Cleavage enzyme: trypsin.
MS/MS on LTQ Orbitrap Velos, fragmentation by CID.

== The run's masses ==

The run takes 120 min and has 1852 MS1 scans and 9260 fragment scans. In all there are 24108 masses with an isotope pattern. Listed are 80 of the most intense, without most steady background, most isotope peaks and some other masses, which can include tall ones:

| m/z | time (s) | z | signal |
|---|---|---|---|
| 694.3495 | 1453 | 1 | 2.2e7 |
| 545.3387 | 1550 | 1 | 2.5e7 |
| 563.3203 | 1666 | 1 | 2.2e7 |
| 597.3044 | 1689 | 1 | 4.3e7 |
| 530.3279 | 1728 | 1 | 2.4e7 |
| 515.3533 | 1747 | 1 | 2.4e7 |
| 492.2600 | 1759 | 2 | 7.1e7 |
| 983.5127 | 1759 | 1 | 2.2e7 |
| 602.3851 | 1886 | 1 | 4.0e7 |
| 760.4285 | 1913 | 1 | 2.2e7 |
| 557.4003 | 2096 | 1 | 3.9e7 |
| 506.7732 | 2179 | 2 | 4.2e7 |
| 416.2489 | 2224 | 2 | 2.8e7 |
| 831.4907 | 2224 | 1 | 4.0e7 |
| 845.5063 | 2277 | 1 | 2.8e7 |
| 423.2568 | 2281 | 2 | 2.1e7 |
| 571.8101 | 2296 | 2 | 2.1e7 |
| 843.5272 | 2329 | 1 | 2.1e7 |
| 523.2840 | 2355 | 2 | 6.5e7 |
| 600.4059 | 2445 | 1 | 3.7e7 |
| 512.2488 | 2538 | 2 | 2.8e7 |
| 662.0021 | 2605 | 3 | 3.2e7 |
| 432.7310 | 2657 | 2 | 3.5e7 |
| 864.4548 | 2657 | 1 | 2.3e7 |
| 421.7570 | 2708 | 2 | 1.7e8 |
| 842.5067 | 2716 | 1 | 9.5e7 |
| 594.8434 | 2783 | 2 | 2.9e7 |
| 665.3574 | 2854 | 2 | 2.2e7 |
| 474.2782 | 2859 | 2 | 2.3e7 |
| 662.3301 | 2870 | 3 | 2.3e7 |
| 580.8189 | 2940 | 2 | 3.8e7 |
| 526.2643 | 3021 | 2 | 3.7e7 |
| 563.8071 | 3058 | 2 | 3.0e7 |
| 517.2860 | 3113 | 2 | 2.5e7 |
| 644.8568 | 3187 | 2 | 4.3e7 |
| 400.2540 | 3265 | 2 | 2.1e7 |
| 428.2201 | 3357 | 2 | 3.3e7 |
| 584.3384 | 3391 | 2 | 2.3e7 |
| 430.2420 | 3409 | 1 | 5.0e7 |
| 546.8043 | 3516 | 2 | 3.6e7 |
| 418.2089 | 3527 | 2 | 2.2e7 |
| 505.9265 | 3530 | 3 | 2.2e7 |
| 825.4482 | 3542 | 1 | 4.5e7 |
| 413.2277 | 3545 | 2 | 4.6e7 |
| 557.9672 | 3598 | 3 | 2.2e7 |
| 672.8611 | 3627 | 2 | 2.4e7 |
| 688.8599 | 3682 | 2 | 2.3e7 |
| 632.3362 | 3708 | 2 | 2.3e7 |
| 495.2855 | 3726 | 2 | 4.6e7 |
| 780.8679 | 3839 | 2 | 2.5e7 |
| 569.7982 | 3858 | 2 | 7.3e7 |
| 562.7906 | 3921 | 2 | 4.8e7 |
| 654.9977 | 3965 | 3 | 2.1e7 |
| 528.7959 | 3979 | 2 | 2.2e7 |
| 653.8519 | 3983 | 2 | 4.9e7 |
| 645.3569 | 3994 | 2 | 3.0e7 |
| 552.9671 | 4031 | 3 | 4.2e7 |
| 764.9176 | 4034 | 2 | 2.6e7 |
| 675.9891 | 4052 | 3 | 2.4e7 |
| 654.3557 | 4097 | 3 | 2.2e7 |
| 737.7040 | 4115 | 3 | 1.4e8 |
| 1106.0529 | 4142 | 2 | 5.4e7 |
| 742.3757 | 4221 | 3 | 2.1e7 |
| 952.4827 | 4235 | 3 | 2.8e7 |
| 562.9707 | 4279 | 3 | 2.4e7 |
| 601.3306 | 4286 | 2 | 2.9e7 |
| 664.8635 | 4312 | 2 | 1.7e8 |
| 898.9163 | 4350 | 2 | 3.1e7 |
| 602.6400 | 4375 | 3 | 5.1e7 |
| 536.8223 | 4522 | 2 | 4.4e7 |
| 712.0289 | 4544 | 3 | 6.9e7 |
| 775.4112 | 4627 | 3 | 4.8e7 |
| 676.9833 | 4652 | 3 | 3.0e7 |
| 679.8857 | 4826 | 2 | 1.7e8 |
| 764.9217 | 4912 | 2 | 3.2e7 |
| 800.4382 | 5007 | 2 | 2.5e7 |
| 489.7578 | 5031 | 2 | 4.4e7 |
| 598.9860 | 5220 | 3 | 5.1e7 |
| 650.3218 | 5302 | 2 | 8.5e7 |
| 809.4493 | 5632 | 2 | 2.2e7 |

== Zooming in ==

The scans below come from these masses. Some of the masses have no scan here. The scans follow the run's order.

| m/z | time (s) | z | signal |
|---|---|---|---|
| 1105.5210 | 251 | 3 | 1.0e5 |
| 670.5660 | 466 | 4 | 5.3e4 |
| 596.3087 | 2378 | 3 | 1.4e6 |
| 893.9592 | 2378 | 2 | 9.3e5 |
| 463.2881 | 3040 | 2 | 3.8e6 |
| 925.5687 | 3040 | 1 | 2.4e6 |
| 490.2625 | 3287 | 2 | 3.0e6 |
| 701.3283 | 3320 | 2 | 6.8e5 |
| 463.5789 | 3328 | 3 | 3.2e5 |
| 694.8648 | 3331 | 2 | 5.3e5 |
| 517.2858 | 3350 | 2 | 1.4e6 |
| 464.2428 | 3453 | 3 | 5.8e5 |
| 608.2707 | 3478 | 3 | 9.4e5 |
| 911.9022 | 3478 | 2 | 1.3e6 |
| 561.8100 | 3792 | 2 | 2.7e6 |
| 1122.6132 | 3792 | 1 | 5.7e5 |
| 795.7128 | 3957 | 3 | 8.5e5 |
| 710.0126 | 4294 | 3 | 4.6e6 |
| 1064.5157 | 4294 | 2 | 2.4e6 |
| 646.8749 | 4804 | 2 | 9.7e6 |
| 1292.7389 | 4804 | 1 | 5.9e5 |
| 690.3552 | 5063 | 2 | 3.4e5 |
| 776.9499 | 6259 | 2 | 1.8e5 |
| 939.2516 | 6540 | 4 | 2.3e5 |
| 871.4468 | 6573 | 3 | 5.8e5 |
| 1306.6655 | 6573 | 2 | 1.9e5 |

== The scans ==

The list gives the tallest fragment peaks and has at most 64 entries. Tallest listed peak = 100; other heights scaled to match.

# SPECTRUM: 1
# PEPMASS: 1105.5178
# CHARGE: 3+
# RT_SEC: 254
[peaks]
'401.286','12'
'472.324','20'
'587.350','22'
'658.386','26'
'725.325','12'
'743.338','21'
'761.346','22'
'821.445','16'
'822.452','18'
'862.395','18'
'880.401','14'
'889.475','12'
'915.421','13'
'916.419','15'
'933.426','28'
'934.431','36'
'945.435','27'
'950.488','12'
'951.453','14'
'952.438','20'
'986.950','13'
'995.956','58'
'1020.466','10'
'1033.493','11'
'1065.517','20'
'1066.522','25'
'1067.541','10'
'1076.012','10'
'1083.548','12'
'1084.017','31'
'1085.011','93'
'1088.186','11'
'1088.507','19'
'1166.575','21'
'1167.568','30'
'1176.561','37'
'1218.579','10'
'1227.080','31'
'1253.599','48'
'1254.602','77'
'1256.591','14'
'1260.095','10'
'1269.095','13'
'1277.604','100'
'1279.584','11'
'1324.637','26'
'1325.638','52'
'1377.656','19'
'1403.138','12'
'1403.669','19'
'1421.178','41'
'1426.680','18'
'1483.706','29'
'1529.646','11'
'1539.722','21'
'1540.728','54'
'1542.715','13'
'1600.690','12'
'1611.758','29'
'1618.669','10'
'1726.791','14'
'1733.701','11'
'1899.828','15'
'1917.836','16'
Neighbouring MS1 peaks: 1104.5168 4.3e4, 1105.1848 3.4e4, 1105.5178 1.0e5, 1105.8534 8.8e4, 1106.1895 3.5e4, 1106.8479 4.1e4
Likeliest peptide: MDQVSTVTTNATNTFDSFATVVEDVTN[Deamidated]HIR
Match confidence: 75%
Peak annotations: 1277.604 = y23++, 1421.178 = y26++, 1176.561 = y21++, 1084.017 = y19++, 1227.080 = y22++, 945.435 = b9-H2O, 1066.522 = y9-NH3, 761.346 = b7, 743.338 = b7-H2O, 1065.517 = y9-H2O, 1377.656 = y25++, 862.395 = b8, 1269.095 = y23-NH3++, 1083.548 = y9, 1033.493 = y18++, 1218.579 = y22-NH3++

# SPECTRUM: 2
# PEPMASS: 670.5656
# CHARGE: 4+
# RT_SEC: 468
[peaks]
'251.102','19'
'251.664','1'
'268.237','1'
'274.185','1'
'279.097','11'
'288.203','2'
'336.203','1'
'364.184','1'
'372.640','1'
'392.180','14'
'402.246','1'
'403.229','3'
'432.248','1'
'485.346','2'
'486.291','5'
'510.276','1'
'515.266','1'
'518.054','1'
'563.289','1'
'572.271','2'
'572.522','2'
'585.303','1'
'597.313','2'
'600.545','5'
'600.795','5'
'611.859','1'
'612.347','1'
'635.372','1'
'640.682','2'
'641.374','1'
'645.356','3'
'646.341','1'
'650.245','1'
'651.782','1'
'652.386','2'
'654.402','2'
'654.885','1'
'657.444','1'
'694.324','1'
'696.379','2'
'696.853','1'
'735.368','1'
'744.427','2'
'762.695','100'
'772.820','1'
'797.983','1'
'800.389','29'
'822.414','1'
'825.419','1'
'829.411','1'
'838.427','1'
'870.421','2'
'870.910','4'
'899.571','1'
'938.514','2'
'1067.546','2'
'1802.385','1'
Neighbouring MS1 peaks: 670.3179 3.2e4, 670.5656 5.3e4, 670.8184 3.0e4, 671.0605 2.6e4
Likeliest peptide: not identified

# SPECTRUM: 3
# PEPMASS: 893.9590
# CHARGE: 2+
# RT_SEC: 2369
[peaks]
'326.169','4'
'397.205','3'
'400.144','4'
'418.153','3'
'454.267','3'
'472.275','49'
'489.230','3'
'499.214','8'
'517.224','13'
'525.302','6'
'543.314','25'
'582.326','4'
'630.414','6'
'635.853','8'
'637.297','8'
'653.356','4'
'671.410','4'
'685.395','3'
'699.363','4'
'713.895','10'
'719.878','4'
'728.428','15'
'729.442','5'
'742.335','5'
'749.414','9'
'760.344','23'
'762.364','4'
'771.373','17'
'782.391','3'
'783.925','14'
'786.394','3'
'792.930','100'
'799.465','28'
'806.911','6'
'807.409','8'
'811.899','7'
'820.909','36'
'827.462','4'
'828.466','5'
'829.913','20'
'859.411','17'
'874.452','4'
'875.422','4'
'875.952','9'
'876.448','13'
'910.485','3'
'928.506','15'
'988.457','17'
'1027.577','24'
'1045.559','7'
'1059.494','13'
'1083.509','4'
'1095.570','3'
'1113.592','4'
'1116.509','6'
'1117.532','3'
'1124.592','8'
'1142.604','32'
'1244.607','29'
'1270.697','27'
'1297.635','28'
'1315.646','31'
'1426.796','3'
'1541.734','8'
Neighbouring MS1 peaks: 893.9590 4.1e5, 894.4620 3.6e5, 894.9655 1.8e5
Likeliest peptide: SDSAGVKDVQ[Deamidated]AGKAPEVK
Match confidence: 99%
Peak annotations: 792.930 = y16++, 472.275 = y4, 820.909 = b17++, 1142.604 = y11, 1315.646 = b14, 1244.607 = b13, 1297.635 = b14-H2O, 799.465 = y8, 1270.697 = y12, 543.314 = y5, 1027.577 = y10, 760.344 = b8, 988.457 = b10, 771.373 = b16++, 859.411 = b9, 728.428 = y7, 928.506 = y9, 783.925 = y16-H2O++, 517.224 = b6, 1059.494 = b11, 713.895 = y14++, 749.414 = y15++, 499.214 = b6-H2O, 1124.592 = y11-H2O, 1541.734 = b16, 635.853 = y12++, 811.899 = b17-H2O++, 525.302 = y5-H2O, 1116.509 = b12, 742.335 = b8-H2O, 762.364 = b16-H2O++, 326.169 = internal PEV, 400.144 = b5-H2O, 671.410 = y6, 397.205 = internal APEV, 454.267 = y4-H2O, 489.230 = a6, 1426.796 = y14, 418.153 = b5

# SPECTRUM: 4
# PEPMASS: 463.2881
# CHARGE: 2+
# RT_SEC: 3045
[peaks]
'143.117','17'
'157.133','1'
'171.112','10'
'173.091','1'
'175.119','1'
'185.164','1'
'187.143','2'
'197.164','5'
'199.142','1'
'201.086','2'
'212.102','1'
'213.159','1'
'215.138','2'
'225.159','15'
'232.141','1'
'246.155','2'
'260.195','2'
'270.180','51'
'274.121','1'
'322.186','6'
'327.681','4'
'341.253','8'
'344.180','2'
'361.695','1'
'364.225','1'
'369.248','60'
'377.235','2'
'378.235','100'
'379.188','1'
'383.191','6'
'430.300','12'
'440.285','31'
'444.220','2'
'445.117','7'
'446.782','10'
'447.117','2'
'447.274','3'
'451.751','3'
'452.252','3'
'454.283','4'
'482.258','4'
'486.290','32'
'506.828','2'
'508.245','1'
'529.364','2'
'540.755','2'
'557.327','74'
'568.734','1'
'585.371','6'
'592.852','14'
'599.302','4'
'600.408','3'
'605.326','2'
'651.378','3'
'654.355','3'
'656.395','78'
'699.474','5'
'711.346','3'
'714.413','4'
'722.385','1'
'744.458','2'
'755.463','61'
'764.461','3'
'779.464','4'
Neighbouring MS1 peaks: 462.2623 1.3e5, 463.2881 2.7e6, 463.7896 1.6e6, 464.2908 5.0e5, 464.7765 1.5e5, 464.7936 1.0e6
Likeliest peptide: GIVVAPIEK
Match confidence: 99%
Peak annotations: 378.235 = y7++, 656.395 = y6, 557.327 = y5, 755.463 = y7, 369.248 = b4, 270.180 = b3, 486.290 = y4, 440.285 = b5, 143.117 = a2, 171.112 = b2, 341.253 = a4, 454.283 = parent-H2O++, 779.464 = b8, 213.159 = internal IV, 185.164 = internal IV-CO, 199.142 = internal VV

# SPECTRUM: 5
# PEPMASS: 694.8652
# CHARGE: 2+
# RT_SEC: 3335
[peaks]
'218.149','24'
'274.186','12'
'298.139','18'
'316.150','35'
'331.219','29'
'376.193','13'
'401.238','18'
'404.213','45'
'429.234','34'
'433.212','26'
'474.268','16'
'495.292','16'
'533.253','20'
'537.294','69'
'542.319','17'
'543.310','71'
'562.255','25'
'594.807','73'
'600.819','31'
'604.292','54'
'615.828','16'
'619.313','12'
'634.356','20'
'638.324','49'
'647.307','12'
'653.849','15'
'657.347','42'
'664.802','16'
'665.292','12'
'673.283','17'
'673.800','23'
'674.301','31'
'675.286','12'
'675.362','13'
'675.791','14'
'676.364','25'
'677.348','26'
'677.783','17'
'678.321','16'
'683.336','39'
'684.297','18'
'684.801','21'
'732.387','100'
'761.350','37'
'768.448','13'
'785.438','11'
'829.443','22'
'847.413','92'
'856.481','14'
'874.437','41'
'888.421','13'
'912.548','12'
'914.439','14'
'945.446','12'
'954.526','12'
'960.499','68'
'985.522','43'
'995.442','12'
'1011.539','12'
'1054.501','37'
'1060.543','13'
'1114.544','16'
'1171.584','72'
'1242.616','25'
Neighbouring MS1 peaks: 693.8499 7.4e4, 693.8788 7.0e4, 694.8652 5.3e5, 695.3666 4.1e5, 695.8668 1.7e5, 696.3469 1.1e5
Likeliest peptide: LSDLLDKAEGEAK
Match confidence: 99%
Peak annotations: 732.387 = y7, 847.413 = y8, 594.807 = y11++, 1171.584 = b11, 537.294 = y10++, 960.499 = y9, 604.292 = y6, 638.324 = y12++, 404.213 = y4, 985.522 = b9, 657.347 = b6, 316.150 = b3, 429.234 = b4, 1242.616 = b12, 218.149 = y2, 533.253 = y5, 298.139 = b3-H2O, 401.238 = a4, 542.319 = b5, 856.481 = b8, 785.438 = b7

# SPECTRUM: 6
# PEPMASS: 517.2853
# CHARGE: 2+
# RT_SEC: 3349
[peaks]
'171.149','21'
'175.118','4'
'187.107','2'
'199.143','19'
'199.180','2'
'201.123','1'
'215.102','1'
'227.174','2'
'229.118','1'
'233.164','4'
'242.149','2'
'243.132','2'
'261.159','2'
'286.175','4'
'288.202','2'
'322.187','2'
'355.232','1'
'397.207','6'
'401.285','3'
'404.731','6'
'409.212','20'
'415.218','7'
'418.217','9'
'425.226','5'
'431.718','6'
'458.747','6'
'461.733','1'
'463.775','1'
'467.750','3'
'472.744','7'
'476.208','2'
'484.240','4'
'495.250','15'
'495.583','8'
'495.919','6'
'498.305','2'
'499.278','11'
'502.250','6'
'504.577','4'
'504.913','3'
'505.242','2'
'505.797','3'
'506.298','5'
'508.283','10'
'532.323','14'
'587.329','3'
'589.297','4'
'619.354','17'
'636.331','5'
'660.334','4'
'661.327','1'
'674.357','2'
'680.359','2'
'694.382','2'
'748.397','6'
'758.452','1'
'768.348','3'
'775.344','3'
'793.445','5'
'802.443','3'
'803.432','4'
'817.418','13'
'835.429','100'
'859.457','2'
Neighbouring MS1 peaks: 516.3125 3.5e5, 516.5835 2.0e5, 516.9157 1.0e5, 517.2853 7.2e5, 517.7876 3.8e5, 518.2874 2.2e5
Likeliest peptide: VVSESPLFR
Match confidence: 99%
Peak annotations: 835.429 = y7, 171.149 = a2, 409.212 = y7-H2O++, 199.143 = b2, 619.354 = y5, 532.323 = y4, 817.418 = y7-H2O, 508.283 = parent-H2O++, 418.217 = y7++, 415.218 = b4, 502.250 = b5, 748.397 = y6, 397.207 = b4-H2O, 458.747 = y8-H2O++, 484.240 = b5-H2O, 286.175 = b3, 175.118 = y1, 233.164 = internal LF-CO, 467.750 = y8++, 261.159 = internal LF, 187.107 = internal VS, 322.187 = y2, 859.457 = b8

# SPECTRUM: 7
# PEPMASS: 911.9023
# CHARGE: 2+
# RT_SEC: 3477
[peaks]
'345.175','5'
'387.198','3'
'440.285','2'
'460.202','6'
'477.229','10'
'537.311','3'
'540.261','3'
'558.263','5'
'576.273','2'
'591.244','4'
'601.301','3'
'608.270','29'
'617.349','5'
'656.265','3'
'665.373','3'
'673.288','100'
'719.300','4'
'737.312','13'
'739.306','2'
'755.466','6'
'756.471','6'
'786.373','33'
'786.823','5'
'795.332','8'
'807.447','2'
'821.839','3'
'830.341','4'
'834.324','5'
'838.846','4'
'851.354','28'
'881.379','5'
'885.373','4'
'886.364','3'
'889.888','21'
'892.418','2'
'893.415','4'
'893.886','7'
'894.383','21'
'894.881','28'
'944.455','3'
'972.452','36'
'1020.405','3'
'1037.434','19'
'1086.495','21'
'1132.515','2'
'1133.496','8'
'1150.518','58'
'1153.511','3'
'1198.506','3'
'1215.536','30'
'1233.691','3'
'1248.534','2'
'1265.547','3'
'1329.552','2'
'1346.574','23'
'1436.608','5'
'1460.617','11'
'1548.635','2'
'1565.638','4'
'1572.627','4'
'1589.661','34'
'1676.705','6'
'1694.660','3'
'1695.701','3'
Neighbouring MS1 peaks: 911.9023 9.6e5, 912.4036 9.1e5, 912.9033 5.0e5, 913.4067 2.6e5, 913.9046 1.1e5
Likeliest peptide: TREGNDLWNEMNESK
Match confidence: 99%
Peak annotations: 673.288 = b6, 1150.518 = y9, 972.452 = b8, 1589.661 = b13, 786.373 = b7, 1215.536 = b10, 608.270 = y5, 851.354 = y7, 1346.574 = b11, 1086.495 = b9, 1037.434 = y8, 737.312 = y6, 1460.617 = b12, 477.229 = y4, 795.332 = b13++, 1133.496 = y9-NH3, 1676.705 = b14, 460.202 = y4-NH3, 558.263 = b5, 345.175 = y3-H2O, 834.324 = y7-NH3, 1436.608 = y12, 786.823 = b13-NH3++, 838.846 = b14++, 1565.638 = y13, 1572.627 = b13-NH3, 719.300 = y6-H2O, 591.244 = y5-NH3, 830.341 = b14-NH3++, 656.265 = b6-NH3, 944.455 = a8, 1020.405 = y8-NH3, 1198.506 = b10-NH3, 387.198 = b3, 1265.547 = y10, 1132.515 = y9-H2O, 1548.635 = y13-NH3, 1329.552 = b11-NH3

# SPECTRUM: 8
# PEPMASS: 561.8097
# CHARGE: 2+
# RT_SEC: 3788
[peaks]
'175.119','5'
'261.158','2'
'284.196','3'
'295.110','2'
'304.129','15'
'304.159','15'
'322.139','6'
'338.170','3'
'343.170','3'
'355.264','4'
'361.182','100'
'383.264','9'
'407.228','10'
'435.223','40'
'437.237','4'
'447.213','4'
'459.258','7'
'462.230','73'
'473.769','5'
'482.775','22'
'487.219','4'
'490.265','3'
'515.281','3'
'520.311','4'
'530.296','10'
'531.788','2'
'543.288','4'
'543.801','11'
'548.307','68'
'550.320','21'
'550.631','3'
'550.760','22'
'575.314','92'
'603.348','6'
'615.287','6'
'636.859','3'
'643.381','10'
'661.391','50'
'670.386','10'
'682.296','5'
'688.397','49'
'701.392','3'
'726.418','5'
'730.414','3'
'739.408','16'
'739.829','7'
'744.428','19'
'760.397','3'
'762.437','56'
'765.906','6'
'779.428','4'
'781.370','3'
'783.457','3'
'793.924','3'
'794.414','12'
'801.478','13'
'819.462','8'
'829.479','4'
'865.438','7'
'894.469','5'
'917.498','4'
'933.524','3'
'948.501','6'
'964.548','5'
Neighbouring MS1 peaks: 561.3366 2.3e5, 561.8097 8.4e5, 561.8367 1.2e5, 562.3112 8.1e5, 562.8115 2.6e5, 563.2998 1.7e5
Likeliest peptide: ASYLILTGER
Match confidence: 99%
Peak annotations: 361.182 = y3, 575.314 = y5, 462.230 = y4, 548.307 = b5, 762.437 = b7, 661.391 = b6, 688.397 = y6, 435.223 = b4, 482.775 = y8++, 744.428 = b7-H2O, 304.129 = b3-H2O, 304.159 = y2, 801.478 = y7, 407.228 = a4, 643.381 = b6-H2O, 530.296 = b5-H2O, 670.386 = y6-H2O, 819.462 = b8, 948.501 = b9, 322.139 = b3, 964.548 = y8, 175.119 = y1, 473.769 = y8-H2O++, 520.311 = a5, 343.170 = y3-H2O

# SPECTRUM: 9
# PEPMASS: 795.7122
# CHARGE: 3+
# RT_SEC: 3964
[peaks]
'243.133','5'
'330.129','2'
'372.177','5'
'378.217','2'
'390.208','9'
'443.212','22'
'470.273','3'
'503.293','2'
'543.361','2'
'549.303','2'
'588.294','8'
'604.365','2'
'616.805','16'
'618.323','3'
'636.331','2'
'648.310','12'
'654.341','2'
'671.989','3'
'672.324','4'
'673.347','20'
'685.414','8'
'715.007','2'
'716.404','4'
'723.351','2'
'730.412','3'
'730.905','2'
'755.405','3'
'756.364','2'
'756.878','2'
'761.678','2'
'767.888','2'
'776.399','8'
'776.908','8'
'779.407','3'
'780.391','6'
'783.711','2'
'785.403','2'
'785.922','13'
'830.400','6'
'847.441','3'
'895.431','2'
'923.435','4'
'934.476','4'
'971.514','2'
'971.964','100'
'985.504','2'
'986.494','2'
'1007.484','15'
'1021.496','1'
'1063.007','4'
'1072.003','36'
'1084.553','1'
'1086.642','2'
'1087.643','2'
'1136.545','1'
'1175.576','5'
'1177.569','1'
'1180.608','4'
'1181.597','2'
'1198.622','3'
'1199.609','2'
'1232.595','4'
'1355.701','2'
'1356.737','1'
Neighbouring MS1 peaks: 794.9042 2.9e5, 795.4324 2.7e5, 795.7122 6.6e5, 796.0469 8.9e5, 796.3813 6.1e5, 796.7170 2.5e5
Likeliest peptide: LEEAPGEFDEVIDADPNRNVR
Match confidence: 90%
Peak annotations: 971.964 = y17++, 1072.003 = y19++, 443.212 = b4, 1007.484 = y18++, 830.400 = y14++, 243.133 = b2, 372.177 = b3, 923.435 = y16++, 672.324 = y18+++ isotope, 1063.007 = y19-H2O++, 671.989 = y18+++, 715.007 = y19+++, 330.129 = internal EEA, 756.878 = y13++, 378.217 = y6++

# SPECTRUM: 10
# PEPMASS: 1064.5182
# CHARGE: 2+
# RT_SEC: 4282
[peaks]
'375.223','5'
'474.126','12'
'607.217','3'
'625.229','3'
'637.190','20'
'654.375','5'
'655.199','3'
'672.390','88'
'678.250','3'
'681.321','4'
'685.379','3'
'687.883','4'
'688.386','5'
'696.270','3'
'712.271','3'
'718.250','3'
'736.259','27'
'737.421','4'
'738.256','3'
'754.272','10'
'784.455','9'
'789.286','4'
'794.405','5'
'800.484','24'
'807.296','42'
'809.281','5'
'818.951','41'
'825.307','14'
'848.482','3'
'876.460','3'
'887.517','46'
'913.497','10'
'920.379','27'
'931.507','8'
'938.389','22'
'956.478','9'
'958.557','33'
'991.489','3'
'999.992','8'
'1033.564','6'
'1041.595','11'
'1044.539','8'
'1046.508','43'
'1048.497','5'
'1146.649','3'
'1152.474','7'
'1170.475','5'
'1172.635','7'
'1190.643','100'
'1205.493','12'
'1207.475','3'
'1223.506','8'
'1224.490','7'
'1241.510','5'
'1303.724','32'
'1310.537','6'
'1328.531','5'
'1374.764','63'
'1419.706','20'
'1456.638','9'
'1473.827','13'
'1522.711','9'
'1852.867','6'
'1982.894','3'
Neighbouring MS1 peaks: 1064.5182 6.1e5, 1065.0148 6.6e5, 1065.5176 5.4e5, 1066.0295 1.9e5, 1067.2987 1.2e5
Likeliest peptide: ESGCDYVAIMTASKPSLVEK
Match confidence: 99%
Peak annotations: 1190.643 = y11, 672.390 = y6, 1374.764 = y13, 887.517 = y8, 807.296 = b8-H2O, 818.951 = y15++, 958.557 = y9, 1303.724 = y12, 920.379 = b9-H2O, 736.259 = b7-H2O, 800.484 = y7, 938.389 = b9, 637.190 = b6-H2O, 825.307 = b8, 1473.827 = y14, 474.126 = b5-H2O, 1041.595 = y10-H2O, 754.272 = b7, 956.478 = y18++, 1456.638 = b14, 999.992 = y19++, 1223.506 = b12-H2O, 1152.474 = b11-H2O, 1172.635 = y11-H2O, 1310.537 = b13-H2O, 1852.867 = b18, 1170.475 = b11, 688.386 = y13++ isotope, 1241.510 = b12, 375.223 = y3, 654.375 = y6-H2O, 687.883 = y13++, 737.421 = y14++, 876.460 = y16++, 655.199 = b6, 991.489 = y19-NH3++

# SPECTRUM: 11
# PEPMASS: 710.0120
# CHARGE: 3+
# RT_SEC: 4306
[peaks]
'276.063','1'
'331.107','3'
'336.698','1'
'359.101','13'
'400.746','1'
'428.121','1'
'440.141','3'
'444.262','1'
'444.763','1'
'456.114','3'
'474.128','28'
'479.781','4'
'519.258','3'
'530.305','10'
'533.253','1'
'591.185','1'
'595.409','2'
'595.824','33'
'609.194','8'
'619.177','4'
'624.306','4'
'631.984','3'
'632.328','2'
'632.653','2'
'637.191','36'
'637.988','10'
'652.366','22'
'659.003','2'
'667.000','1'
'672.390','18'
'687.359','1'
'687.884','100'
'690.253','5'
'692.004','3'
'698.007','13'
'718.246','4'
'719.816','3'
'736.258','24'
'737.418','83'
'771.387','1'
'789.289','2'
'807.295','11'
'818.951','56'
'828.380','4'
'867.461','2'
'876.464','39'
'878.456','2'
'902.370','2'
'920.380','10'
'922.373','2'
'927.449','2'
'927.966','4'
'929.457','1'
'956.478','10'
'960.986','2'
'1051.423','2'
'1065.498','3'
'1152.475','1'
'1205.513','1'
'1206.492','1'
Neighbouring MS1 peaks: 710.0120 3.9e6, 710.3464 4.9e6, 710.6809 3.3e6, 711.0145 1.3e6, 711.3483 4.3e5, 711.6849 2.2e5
Same neutral mass as scan 10, at another charge and at about the same time. Recurring here: scan 10's y6, y13++, y14++, y15++, y16++ and y18++.
Likeliest peptide: ESGCDYVAIMTASKPSLVEK
Match confidence: 99%
Peak annotations: 687.884 = y13++, 737.418 = y14++, 818.951 = y15++, 876.464 = y16++, 637.191 = b6-H2O, 595.824 = y11++, 474.128 = b5-H2O, 736.258 = b7-H2O, 652.366 = y12++, 672.390 = y6, 359.101 = b4-H2O, 807.295 = b8-H2O, 920.380 = b9-H2O, 956.478 = y18++, 637.988 = y18+++, 530.305 = y10++, 927.966 = y17++, 479.781 = y9++, 719.816 = b14-H2O++, 1051.423 = b10-H2O, 867.461 = y16-H2O++, 444.763 = y8++ isotope, 444.262 = y8++, 667.000 = y19+++, 276.063 = internal GCD, 400.746 = y7++, 336.698 = y6++, 1152.475 = b11-H2O

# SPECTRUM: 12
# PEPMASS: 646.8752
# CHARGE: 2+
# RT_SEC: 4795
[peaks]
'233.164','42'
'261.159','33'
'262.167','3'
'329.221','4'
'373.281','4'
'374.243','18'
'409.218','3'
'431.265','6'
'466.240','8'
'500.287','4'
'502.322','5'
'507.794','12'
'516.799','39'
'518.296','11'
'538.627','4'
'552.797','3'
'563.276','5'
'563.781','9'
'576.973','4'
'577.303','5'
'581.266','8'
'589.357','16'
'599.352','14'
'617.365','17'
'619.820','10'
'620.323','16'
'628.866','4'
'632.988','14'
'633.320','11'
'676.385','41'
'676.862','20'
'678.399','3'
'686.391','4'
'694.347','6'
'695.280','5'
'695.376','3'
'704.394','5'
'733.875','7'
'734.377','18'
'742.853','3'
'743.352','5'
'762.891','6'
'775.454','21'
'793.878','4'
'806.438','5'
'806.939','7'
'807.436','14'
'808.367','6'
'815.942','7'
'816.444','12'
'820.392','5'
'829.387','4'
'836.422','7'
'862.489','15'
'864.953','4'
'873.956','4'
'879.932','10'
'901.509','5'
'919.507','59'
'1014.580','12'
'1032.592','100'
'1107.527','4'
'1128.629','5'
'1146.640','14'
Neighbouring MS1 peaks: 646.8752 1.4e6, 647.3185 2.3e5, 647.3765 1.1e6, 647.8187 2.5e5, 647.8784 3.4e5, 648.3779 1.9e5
Likeliest peptide: FILGSVSSELIK
Match confidence: 99%
Peak annotations: 1032.592 = y10, 919.507 = y9, 233.164 = a2, 676.385 = y6, 516.799 = y10++, 261.159 = b2, 775.454 = y7, 374.243 = b3, 617.365 = b6, 589.357 = y5, 862.489 = y8, 599.352 = b6-H2O, 1146.640 = b11, 507.794 = y10-H2O++, 1014.580 = y10-H2O, 518.296 = b5, 431.265 = b4, 1128.629 = b11-H2O, 502.322 = y4, 704.394 = b7, 500.287 = b5-H2O, 686.391 = b7-H2O, 373.281 = y3

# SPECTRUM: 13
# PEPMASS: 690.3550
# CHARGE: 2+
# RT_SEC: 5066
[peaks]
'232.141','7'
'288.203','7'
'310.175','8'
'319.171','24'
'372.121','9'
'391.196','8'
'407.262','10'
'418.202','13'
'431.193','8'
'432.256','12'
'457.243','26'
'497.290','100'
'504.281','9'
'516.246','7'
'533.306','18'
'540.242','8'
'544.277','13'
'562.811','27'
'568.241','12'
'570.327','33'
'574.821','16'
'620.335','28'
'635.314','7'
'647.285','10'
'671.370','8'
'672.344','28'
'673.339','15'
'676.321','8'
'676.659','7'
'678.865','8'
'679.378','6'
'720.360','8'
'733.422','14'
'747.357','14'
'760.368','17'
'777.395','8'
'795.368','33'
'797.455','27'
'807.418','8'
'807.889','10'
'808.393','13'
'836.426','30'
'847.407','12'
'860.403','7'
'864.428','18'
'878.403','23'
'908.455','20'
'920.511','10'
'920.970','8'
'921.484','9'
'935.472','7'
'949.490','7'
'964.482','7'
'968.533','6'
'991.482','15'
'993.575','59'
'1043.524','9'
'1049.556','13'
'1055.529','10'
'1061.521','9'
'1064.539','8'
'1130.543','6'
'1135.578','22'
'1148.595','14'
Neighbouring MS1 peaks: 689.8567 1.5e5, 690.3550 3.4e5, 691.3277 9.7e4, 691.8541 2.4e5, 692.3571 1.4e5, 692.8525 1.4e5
Likeliest peptide: MIADLCLSTLSGR
Match confidence: 99%
Peak annotations: 836.426 = y8, 620.335 = y6, 319.171 = y3, 1135.578 = y11, 533.306 = y5, 760.368 = b7, 733.422 = y7, 544.277 = b5, 847.407 = b8, 432.256 = y4, 647.285 = b6, 1061.521 = b10, 1043.524 = b10-H2O, 1064.539 = y10, 431.193 = b4, 232.141 = y2, 1130.543 = b11-H2O

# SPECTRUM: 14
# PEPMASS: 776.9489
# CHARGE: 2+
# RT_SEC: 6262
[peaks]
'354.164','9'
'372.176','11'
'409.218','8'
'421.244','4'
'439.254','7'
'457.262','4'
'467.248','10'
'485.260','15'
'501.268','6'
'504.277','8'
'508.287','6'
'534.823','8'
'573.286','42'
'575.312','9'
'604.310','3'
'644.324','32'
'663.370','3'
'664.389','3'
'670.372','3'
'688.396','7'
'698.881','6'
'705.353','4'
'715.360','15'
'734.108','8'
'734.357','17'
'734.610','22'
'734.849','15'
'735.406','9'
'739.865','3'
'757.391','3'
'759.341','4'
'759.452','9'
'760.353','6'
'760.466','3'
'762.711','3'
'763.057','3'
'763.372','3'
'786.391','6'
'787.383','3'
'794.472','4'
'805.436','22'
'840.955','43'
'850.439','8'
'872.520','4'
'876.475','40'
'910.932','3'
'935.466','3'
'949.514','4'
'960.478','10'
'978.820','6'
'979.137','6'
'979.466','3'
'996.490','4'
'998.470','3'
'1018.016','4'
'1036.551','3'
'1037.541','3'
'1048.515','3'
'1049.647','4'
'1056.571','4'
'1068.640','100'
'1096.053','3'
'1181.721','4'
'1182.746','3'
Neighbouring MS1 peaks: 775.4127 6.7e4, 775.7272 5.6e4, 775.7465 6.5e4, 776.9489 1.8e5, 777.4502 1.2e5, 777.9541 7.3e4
Likeliest peptide: ELQ[Deamidated]IPVIALAQ[Deamidated]LSR
Match confidence: 95%
Peak annotations: 1068.640 = y10, 485.260 = b4, 372.176 = b3, 467.248 = b4-H2O, 354.164 = b3-H2O, 575.312 = y5, 534.823 = y10++, 504.277 = y4, 688.396 = y6, 439.254 = internal Q[Deamidated]IPV, 1181.721 = y11, 872.520 = y8, 457.262 = a4, 794.472 = b7, 663.370 = b6-H2O

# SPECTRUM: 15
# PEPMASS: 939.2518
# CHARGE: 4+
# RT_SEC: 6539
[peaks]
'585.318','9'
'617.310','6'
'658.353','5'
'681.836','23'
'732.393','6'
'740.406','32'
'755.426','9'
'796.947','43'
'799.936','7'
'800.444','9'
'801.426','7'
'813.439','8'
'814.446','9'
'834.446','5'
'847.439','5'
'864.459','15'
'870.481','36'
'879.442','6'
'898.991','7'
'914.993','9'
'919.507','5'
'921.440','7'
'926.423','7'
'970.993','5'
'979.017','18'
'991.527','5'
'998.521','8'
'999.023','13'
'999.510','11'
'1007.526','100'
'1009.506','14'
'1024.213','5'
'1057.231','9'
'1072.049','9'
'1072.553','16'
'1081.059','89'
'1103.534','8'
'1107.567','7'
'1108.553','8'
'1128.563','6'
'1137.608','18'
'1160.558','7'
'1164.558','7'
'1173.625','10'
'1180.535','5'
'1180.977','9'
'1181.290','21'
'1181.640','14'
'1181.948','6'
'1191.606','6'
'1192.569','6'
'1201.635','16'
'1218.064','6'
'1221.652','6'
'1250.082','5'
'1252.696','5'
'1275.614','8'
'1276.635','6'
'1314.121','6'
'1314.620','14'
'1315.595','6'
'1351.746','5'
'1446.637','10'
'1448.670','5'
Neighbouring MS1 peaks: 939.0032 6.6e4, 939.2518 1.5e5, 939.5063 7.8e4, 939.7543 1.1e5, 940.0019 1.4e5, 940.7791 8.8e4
Likeliest peptide: IVTDGVVEKPDVVGAIFGQTEGLLGEELDLRDLQK isolated at M+1
Match confidence: 85%
Peak annotations: 1007.526 = y18++, 1081.059 = y19++, 796.947 = b16++, 870.481 = b17++, 740.406 = b15++, 1137.608 = y20++, 979.017 = y17++, 1201.635 = y22++, 1072.553 = y19-NH3++, 864.459 = y15++, 999.023 = y18-NH3++, 585.318 = b6, 800.444 = y14++ isotope, 814.446 = b8 isotope, 1072.049 = y19-H2O++, 914.993 = y16++, 755.426 = y6-NH3, 998.521 = y18-H2O++, 813.439 = b8, 898.991 = b18++, 799.936 = y14++, 801.426 = y22+++, 1351.746 = b13, 658.353 = y11++, 834.446 = y23+++, 1252.696 = b12

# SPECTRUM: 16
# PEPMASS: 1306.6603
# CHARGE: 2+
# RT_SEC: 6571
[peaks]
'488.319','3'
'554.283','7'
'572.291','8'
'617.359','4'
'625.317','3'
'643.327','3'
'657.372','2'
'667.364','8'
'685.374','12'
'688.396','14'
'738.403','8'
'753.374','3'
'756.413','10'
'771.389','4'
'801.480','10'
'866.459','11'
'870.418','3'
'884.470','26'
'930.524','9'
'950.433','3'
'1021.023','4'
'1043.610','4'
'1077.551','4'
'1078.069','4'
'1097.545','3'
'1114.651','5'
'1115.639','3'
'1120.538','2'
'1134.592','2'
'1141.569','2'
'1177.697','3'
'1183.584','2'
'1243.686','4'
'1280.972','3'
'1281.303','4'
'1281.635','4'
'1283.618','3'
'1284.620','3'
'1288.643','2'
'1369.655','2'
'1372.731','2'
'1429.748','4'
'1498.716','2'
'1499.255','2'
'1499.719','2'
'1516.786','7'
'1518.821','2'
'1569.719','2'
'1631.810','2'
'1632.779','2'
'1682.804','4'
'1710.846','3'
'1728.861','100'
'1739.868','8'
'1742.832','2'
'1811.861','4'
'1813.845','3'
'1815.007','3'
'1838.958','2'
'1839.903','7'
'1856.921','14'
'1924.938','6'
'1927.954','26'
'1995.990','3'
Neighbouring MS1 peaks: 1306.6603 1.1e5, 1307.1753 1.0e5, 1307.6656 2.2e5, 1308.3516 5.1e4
Likeliest peptide: TEDLLIAQPDSGEQ[Deamidated]ALEIAETLVR
Match confidence: 98%
Peak annotations: 1728.861 = y16, 884.470 = b8, 1927.954 = y18, 688.396 = y6, 1856.921 = y17, 685.374 = b6, 866.459 = b8-H2O, 756.413 = b7, 801.480 = y7, 930.524 = y8, 738.403 = b7-H2O, 667.364 = b6-H2O, 572.291 = b5, 1839.903 = y17-NH3, 1516.786 = y14, 554.283 = b5-H2O, 1924.938 = b18, 1114.651 = y10, 617.359 = y5, 1682.804 = b16, 1043.610 = y9, 1429.748 = y13, 1811.861 = b17, 1021.023 = y19++, 1243.686 = y11, 488.319 = y4, 1995.990 = b19, 1710.846 = y16-H2O, 1183.584 = b11, 1631.810 = y15, 1372.731 = y12, 1369.655 = b13, 1569.719 = b15

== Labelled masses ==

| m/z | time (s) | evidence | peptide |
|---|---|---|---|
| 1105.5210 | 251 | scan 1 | MDQVSTVTTNATNTFDSFATVVEDVTN[Deamidated]HIR (uncertain) |
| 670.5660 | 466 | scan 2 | unknown |
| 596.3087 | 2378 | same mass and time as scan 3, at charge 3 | SDSAGVKDVQ[Deamidated]AGKAPEVK |
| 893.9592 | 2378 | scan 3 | SDSAGVKDVQ[Deamidated]AGKAPEVK |
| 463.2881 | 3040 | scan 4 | GIVVAPIEK |
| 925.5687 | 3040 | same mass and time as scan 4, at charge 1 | GIVVAPIEK |
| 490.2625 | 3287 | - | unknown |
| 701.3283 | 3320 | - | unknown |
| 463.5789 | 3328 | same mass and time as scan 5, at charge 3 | LSDLLDKAEGEAK |
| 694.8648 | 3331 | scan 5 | LSDLLDKAEGEAK |
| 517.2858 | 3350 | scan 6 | VVSESPLFR |
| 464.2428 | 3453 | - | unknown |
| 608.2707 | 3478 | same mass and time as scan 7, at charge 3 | TREGNDLWNEMNESK |
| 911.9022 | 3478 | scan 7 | TREGNDLWNEMNESK |
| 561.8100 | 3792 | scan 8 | ASYLILTGER |
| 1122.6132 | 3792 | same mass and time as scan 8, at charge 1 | ASYLILTGER |
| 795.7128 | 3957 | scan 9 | LEEAPGEFDEVIDADPNRNVR |
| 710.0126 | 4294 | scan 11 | ESGCDYVAIMTASKPSLVEK |
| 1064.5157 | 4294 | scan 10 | ESGCDYVAIMTASKPSLVEK |
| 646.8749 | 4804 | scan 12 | FILGSVSSELIK |
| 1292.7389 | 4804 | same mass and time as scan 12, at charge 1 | FILGSVSSELIK |
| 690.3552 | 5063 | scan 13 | MIADLCLSTLSGR |
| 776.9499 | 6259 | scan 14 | ELQ[Deamidated]IPVIALAQ[Deamidated]LSR |
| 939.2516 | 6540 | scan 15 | IVTDGVVEKPDVVGAIFGQTEGLLGEELDLRDLQK isolated at M+1 |
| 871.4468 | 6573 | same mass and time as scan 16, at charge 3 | TEDLLIAQPDSGEQ[Deamidated]ALEIAETLVR |
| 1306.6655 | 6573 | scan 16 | TEDLLIAQPDSGEQ[Deamidated]ALEIAETLVR |